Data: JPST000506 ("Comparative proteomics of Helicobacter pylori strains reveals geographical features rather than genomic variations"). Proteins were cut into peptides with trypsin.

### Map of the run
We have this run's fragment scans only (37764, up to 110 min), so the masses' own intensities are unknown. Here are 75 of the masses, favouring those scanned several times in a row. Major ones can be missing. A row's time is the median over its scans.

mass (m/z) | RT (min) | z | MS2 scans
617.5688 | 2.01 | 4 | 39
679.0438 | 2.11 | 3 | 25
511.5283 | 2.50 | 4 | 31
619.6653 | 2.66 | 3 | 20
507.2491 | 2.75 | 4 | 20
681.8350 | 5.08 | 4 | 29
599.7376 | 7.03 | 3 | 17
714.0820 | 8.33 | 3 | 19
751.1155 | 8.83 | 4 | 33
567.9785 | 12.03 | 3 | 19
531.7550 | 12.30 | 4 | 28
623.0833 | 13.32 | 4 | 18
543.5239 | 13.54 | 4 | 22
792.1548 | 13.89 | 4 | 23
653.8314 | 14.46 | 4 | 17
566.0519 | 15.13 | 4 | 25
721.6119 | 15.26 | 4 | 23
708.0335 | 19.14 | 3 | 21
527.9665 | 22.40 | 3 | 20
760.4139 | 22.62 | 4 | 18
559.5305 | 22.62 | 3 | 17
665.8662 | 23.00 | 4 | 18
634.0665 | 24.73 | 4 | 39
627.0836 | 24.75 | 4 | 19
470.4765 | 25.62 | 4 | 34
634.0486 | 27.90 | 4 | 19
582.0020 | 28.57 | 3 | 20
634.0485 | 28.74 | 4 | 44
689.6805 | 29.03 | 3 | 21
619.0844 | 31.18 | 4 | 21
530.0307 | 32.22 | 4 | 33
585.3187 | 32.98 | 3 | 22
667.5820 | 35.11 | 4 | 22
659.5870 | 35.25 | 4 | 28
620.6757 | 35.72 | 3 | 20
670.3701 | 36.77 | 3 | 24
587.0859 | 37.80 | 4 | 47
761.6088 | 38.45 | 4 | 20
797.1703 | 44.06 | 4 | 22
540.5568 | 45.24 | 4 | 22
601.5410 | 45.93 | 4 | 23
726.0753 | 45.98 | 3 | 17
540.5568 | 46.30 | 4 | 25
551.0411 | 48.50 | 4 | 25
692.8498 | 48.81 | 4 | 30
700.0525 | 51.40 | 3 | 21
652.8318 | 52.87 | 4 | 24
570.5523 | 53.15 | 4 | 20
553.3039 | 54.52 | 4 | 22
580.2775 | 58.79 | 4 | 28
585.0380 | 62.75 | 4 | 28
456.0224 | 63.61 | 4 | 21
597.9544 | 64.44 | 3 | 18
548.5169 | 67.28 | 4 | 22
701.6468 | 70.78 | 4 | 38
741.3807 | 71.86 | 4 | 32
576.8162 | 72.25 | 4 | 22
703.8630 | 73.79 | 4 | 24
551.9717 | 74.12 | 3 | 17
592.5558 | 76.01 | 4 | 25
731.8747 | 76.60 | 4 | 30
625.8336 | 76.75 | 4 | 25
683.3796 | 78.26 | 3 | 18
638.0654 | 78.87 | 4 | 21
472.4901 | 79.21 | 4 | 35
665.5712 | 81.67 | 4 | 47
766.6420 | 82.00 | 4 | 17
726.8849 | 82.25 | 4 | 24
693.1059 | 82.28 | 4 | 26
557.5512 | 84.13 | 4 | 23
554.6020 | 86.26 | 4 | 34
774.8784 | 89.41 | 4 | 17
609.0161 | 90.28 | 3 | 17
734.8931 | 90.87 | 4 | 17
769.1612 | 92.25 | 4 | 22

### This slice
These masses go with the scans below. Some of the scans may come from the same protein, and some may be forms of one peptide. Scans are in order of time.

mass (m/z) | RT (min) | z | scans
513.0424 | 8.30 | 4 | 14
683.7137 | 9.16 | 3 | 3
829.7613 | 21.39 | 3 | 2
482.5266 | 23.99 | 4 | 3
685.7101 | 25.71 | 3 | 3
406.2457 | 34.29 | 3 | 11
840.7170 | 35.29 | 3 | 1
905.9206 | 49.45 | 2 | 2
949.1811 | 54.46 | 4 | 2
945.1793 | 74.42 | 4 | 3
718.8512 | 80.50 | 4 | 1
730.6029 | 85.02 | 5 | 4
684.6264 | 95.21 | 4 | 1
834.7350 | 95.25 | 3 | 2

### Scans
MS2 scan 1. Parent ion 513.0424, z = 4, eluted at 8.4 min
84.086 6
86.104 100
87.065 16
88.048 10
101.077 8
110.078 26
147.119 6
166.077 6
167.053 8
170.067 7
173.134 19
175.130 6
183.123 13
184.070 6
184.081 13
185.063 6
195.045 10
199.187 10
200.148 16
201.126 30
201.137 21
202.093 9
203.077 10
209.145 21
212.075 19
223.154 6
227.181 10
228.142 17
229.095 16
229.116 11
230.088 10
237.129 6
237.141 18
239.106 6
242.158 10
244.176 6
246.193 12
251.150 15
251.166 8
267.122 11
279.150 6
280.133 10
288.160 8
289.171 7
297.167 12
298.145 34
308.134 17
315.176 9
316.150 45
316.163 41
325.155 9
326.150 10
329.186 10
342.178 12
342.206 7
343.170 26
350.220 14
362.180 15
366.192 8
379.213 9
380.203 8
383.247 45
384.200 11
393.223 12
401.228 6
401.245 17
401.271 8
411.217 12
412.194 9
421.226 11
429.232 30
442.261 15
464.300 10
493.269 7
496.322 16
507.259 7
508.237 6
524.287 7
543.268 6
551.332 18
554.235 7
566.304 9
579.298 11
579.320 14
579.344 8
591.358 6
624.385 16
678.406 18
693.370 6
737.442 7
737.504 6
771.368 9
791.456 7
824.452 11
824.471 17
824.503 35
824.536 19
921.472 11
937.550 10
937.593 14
Likeliest peptide: ISDILNDINNISLQLHVK (very likely, 90%)
From: a variant or close relative of Serine hydroxymethyltransferase (glyA, P56089)
Interpreted peaks: 316.150: b3, 383.247: y3, 824.503: y7, 298.145: b3-H2O, 201.126: b2, 429.232: b4, 496.322: y4, 624.385: y5, 350.220: int(LHV), 937.593: y8, 342.178: int(INN), 411.217: b4-H2O, 329.186: int(SLQ), 379.213: int(QLH), 288.160: a3, 342.206: int(DIL)

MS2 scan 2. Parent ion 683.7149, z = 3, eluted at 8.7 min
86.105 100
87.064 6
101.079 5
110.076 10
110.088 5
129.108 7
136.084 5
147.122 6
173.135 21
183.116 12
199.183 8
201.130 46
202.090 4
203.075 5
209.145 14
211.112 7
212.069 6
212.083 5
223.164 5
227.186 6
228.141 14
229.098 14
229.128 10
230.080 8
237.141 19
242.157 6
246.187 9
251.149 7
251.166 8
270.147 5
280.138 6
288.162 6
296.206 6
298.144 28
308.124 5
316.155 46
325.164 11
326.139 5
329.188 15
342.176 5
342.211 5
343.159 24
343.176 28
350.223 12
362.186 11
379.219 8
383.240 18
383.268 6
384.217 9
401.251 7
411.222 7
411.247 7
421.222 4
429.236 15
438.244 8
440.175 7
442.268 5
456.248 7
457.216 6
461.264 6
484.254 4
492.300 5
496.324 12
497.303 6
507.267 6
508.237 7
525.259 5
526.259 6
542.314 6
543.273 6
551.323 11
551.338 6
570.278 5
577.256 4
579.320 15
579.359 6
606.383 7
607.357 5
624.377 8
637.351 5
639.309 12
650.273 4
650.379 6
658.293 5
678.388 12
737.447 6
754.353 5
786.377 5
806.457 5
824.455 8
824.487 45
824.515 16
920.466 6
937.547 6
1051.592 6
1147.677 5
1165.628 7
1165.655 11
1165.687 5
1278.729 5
The same neutral mass as scan 1, at another charge and at about the same time. Shared peaks include scan 1's b3, b4, y3, y4, y5 and y7.
Likeliest peptide: ISDILNDINNISLQLHVK (near certain, 99%)
From: a variant or close relative of Serine hydroxymethyltransferase (glyA, P56089)
Interpreted peaks: 316.155: b3, 824.487: y7, 298.144: b3-H2O, 343.159: int(LND), 383.240: y3, 429.236: b4, 183.116: b2-H2O, 496.324: y4, 1165.655: y10, 624.377: y5, 411.222: b4-H2O, 737.447: y6, 542.314: b5, 754.353: b7-NH3, 607.357: y5-NH3, 1278.729: y11, 342.176: int(INN), 1147.677: y10-H2O

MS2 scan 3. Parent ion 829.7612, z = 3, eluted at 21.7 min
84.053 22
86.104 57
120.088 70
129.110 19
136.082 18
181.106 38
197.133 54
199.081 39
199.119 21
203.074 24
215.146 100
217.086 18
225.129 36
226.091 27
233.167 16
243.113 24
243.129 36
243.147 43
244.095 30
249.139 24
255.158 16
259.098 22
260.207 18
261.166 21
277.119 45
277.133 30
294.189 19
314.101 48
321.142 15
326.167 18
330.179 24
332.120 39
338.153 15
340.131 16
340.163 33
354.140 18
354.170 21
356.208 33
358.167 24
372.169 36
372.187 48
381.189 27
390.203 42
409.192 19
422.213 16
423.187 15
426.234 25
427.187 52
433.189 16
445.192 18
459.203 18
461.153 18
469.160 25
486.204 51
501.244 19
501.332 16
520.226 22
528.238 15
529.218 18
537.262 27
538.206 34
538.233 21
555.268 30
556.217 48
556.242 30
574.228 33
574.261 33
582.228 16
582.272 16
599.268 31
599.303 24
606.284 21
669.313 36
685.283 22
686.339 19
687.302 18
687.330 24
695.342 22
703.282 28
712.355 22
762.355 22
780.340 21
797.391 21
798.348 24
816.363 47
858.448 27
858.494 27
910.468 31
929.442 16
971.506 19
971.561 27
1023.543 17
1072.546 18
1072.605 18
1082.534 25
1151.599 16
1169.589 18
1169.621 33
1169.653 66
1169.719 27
Likeliest peptide: EIDSEIELFEIPTINENQIIK (near certain, 99%)
From: DEAD-box ATP-dependent RNA helicase RhpA (rhpA, O25029)
Interpreted peaks: 1169.653: y10, 427.187: b4-H2O, 556.217: b5-H2O, 816.363: b7, 243.129: b2, 669.313: b6-H2O, 574.228: b5, 971.561: y8, 358.167: b3, 687.330: b6, 798.348: b7-H2O, 445.192: b4, 1072.605: y9, 501.332: y4, 929.442: b8

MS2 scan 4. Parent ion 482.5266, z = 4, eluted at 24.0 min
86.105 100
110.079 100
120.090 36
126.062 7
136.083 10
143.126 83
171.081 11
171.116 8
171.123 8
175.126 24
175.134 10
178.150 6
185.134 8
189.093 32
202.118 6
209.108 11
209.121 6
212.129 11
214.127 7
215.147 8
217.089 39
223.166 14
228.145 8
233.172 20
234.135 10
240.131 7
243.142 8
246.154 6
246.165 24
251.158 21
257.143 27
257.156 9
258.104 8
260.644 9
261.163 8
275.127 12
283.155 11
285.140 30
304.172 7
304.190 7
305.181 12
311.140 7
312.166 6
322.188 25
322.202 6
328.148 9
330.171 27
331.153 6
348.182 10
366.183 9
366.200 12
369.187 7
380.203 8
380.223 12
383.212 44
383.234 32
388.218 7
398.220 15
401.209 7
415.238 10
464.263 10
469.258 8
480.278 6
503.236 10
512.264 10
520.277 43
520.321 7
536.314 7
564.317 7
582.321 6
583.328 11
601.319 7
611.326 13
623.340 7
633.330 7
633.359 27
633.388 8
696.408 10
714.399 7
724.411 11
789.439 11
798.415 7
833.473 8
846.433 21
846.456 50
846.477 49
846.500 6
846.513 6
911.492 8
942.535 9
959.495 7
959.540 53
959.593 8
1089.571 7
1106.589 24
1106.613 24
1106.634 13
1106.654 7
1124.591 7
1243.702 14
Likeliest peptide: GLSELALHFLGGVLHHAR (near certain, 99%)
From: a variant or close relative of Glutamine synthetase (glnA, P94845)
Interpreted peaks: 959.540: y9, 846.477: y8, 383.212: y3, 520.277: y4, 633.359: y5, 322.188: int(ALH), 1106.613: y10, 398.220: int(LHF), 1243.702: y11, 789.439: y7, 415.238: y11(3+), 366.183: y3-NH3, 260.644: y4(2+), 942.535: y9-NH3, 171.116: b2, 469.258: int(ALHF), 228.145: y2-H2O, 714.399: y13(2+), 240.131: b3-H2O, 246.154: y2, 480.278: y9(2+)

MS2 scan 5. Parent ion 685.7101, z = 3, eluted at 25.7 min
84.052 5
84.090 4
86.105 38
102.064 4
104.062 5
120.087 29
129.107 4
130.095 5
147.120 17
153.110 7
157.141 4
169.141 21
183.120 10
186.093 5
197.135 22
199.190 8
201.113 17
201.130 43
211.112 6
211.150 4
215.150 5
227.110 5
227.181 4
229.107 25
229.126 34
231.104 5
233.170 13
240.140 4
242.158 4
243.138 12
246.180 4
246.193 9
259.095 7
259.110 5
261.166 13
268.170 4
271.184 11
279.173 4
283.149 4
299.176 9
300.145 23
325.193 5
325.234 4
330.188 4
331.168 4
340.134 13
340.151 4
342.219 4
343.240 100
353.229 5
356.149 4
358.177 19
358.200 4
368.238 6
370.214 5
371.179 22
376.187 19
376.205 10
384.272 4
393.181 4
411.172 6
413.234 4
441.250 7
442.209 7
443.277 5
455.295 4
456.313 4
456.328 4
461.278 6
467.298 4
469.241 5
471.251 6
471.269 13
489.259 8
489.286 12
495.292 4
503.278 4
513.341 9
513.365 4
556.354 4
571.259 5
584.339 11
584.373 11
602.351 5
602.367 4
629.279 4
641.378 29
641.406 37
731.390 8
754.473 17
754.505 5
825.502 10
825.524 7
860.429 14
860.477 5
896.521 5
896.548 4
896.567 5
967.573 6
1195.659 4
Likeliest peptide: EVFLIEEPMAAAIGAGLPVK (near certain, 99%)
From: Cell shape-determining protein MreB (mreB, A0A2A6WC03)
Interpreted peaks: 343.240: y3, 641.406: y7, 358.177: b3-H2O, 376.187: b3, 754.473: y8, 860.429: b7, 584.373: y6, 584.339: b5-H2O, 513.341: y5, 489.259: b4, 731.390: b6, 442.209: int(PMAAA), 825.524: y9, 967.573: y11, 471.251: b4-H2O, 602.351: b5, 896.548: y10, 456.313: y4, 246.180: y2, 1195.659: y13

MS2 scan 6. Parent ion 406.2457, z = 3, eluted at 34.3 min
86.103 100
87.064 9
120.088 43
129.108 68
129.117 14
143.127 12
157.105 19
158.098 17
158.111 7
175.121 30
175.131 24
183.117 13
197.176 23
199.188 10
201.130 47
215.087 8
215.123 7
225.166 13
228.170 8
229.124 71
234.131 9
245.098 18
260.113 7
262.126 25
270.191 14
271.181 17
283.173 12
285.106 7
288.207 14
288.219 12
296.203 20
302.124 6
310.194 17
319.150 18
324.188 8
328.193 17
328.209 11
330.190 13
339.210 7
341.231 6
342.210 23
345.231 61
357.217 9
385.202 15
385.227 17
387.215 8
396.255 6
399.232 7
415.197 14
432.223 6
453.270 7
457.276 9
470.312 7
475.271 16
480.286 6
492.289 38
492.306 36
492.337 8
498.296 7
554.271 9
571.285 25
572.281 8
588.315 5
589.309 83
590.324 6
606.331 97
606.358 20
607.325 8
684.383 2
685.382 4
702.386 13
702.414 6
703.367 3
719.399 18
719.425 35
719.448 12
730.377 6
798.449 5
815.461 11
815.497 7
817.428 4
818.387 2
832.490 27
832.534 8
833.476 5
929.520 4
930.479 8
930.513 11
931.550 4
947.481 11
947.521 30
Likeliest peptide: none found

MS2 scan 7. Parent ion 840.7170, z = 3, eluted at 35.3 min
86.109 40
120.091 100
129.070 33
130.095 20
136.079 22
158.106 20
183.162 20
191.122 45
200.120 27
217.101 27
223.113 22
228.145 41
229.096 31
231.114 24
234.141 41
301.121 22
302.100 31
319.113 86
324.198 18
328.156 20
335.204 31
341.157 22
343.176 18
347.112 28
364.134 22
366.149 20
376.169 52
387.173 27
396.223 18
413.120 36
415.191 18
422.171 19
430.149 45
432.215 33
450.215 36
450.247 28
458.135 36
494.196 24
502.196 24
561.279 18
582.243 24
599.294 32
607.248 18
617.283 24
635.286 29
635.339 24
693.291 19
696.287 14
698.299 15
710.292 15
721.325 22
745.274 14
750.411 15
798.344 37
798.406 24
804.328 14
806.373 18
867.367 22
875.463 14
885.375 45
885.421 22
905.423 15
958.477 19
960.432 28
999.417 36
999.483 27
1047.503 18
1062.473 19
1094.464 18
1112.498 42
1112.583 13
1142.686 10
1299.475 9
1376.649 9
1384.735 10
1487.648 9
Likeliest peptide: unidentified

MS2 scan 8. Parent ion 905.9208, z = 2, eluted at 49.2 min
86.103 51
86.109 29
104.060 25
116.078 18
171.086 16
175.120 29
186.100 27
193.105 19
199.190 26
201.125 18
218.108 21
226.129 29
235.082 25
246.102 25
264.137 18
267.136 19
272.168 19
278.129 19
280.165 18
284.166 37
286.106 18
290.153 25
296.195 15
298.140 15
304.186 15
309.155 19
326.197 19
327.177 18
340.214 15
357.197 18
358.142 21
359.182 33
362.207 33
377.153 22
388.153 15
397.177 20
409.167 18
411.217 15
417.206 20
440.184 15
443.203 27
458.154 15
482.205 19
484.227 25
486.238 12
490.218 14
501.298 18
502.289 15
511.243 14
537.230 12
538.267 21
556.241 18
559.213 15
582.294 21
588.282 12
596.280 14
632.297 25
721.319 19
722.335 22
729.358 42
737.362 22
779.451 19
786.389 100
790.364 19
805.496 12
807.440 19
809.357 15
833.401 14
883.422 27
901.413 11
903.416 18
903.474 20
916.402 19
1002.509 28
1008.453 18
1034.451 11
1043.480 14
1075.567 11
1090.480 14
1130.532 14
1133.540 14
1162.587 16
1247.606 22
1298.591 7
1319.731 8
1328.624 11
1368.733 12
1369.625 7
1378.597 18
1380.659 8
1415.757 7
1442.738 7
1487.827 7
Likeliest peptide: TSLMMNMVLSALNDDR (very likely, 90%)
From: Replicative DNA helicase DnaB (dnaB, O25916)
Interpreted peaks: 284.166: b3-H2O, 175.120: y1, 1002.509: y9, 632.297: y5, 1247.606: y11, 790.364: y7, 388.153: y3-NH3, 1133.540: y10

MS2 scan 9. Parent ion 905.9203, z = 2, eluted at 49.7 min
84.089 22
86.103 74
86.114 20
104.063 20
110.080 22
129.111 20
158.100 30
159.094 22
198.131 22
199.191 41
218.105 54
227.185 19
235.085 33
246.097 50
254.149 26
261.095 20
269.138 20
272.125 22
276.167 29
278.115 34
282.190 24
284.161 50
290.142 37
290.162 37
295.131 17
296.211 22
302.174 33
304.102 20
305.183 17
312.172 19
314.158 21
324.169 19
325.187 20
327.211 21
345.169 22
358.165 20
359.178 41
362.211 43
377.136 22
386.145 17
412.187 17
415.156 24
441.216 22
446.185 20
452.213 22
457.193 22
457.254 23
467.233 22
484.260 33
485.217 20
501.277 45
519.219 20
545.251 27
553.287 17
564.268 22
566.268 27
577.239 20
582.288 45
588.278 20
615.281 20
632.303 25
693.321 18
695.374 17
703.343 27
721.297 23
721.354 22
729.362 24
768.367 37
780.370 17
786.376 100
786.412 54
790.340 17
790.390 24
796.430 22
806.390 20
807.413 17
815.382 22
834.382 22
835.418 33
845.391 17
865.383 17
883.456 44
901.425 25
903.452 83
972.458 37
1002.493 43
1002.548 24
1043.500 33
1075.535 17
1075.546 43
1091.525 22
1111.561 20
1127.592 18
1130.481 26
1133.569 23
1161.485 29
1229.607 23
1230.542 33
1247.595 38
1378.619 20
Likeliest peptide: TSLMMNMVLSALNDDR (very likely, 90%)
From: Replicative DNA helicase DnaB (dnaB, O25916)
Interpreted peaks: 903.452: y8, 284.161: b3-H2O, 1247.595: y11, 290.142: y2, 302.174: b3, 703.343: y6, 632.303: y5, 1229.607: y11-H2O, 1133.569: y10, 615.281: y5-NH3, 519.219: y4, 1378.619: y12

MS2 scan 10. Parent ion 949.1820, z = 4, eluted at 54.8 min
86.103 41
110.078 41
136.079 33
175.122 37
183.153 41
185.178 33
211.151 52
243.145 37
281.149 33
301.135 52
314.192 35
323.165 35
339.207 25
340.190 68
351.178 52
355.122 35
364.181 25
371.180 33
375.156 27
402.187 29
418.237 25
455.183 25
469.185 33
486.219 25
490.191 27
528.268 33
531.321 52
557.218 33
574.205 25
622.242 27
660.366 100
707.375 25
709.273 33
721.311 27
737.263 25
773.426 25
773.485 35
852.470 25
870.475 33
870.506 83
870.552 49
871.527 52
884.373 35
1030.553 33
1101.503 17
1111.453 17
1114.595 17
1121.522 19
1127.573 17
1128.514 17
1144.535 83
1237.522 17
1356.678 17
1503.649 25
Likeliest peptide: TTDM(ox)NNMC(cam)MFDGYTHYLNLVLVNC(cam)PIELSGVR (long shot, 25%); else TTDMNNM(ox)C(cam)MFDGYTHYLNLVLVNC(cam)PIELSGVR (long shot, 20%); else TTDMNNMC(cam)M(ox)FDGYTHYLNLVLVNC(cam)PIELSGVR (long shot, 15%)
The site of the modification is ambiguous.
From: a variant or close relative of Urease accessory protein UreH (ureH, Q09067), if the peptide is right
Interpreted peaks (best match): 660.366: y6, 870.506: y8, 531.321: y5, 175.122: y1, 1030.553: y9, 418.237: y4, 1127.573: y10-NH3

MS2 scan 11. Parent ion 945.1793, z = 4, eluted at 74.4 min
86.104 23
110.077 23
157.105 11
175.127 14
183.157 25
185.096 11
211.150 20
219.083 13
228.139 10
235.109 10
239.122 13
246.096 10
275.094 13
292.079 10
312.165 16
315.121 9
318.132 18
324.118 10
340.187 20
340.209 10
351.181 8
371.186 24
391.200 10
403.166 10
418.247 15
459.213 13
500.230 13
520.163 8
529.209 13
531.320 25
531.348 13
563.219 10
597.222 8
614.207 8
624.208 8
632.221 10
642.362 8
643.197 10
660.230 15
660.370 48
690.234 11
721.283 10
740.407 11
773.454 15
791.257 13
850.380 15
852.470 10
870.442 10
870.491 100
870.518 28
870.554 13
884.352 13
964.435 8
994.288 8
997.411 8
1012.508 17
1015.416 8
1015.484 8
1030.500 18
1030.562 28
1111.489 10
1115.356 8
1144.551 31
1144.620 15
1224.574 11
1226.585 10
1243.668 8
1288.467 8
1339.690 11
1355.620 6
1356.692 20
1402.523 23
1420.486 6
Likeliest peptide: TTDMNNMC(cam)MFDGYTHYLNLVLVNC(cam)PIELSGVR (very likely, 90%)
From: a variant or close relative of Urease accessory protein UreH (ureH, Q09067)
Interpreted peaks: 870.491: y8, 660.370: y6, 531.320: y5, 340.187: int(PIE), 318.132: b3, 1012.508: y9-H2O, 660.230: b6-NH3, 418.247: y4, 773.454: y7, 791.257: b7-NH3, 185.096: b2-H2O, 1339.690: y12-NH3, 391.200: int(YLN), 563.219: b5, 642.362: y6-H2O, 1243.668: y11

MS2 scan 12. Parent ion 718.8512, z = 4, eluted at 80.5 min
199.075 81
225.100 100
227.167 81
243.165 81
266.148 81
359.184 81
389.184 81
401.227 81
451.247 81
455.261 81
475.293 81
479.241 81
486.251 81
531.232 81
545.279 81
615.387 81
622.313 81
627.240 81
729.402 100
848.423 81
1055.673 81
Likeliest peptide: unassigned

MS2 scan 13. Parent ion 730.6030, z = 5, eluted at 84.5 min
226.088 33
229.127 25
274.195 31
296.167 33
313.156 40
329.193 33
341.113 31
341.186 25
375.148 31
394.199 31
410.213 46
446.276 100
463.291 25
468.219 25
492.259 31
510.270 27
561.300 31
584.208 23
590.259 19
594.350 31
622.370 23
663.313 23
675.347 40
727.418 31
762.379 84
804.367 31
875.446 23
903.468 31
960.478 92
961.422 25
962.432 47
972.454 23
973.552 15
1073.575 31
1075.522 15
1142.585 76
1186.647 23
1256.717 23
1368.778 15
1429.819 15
Likeliest peptide: SIQSLKPSMVALITGLSEVPPAGSVLIGVENDSIAR (toss-up, 60%)
From: a variant or close relative of Translation initiation factor IF-2 (infB, P55972), if the peptide is right
Interpreted peaks: 446.276: y4, 960.478: y9, 675.347: y6, 561.300: y5, 903.468: y8, 1073.575: y10, 229.127: y2-NH3, 1186.647: y11, 1368.778: b13

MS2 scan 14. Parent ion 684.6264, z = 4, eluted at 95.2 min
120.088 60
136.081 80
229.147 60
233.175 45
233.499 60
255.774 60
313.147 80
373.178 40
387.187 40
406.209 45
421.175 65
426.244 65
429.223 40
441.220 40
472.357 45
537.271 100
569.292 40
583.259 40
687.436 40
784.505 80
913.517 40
Likeliest peptide: VSEGIISLYEQLTEIFEPSQLVLK (toss-up, 60%)
From: DEAD-box ATP-dependent RNA helicase RhpA (rhpA, O25029), if the peptide is right
Interpreted peaks: 784.505: y7, 472.357: y4, 373.178: b4, 687.436: y6

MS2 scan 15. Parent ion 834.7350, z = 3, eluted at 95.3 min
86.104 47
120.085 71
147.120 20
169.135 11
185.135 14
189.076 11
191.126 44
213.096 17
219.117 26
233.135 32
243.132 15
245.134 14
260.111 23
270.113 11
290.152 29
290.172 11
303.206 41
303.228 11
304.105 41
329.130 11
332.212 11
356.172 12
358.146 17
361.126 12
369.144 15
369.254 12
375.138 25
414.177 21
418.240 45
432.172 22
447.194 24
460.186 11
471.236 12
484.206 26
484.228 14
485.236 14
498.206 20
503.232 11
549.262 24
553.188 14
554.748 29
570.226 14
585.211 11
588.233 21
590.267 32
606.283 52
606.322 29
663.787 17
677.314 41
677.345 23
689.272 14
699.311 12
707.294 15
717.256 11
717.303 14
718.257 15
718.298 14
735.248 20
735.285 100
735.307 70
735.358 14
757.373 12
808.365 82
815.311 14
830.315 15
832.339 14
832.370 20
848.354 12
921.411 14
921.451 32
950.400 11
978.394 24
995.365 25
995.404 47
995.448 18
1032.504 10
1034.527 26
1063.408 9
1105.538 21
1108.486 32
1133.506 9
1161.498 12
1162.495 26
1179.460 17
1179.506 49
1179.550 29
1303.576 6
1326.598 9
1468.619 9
Likeliest peptide: FPDSSSNPYLAFAAILMAGMDGVK (very likely, 85%); else PFDSSSNPYLAFAAILMAGMDGVK (long shot, 10%)
The peaks leave doubt about the order of one residue pair.
From: Glutamine synthetase (glnA, P94845)
Interpreted peaks (best match): 735.285: b7, 808.365: y8, 606.283: y6, 995.404: b9, 303.206: y3, 677.314: y7, 921.451: y9, 1108.486: b10, 1179.550: b11, 1034.527: y10, 1162.495: b11-NH3, 447.194: b4, 549.262: y5, 978.394: b9-NH3, 707.294: a7, 718.257: b7-NH3, 815.311: b8-NH3, 832.339: b8, 1161.498: b11-H2O, 1326.598: b12

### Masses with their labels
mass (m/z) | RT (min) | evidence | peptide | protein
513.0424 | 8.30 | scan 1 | ISDILNDINNISLQLHVK | a variant or close relative of glyA
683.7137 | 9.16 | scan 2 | ISDILNDINNISLQLHVK | a variant or close relative of glyA
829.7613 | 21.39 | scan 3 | EIDSEIELFEIPTINENQIIK | rhpA
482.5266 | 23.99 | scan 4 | GLSELALHFLGGVLHHAR | a variant or close relative of glnA
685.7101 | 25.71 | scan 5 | EVFLIEEPMAAAIGAGLPVK | mreB
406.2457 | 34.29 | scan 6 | unknown | -
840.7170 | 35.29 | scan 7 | unknown | -
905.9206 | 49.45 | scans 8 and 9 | TSLMMNMVLSALNDDR | dnaB
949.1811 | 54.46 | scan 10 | TTDM(ox)NNMC(cam)MFDGYTHYLNLVLVNC(cam)PIELSGVR (only a guess) | a variant or close relative of ureH, if the peptide is right
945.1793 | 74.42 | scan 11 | TTDMNNMC(cam)MFDGYTHYLNLVLVNC(cam)PIELSGVR | a variant or close relative of ureH
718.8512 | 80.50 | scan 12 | unknown | -
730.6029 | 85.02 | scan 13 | SIQSLKPSMVALITGLSEVPPAGSVLIGVENDSIAR (uncertain) | a variant or close relative of infB, if the peptide is right
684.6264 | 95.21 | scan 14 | VSEGIISLYEQLTEIFEPSQLVLK (uncertain) | rhpA, if the peptide is right
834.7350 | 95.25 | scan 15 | FPDSSSNPYLAFAAILMAGMDGVK | glnA

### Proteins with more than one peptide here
- Scans 4 and 15: 2 peptides of Glutamine synthetase (glnA, P94845) or of its close relatives.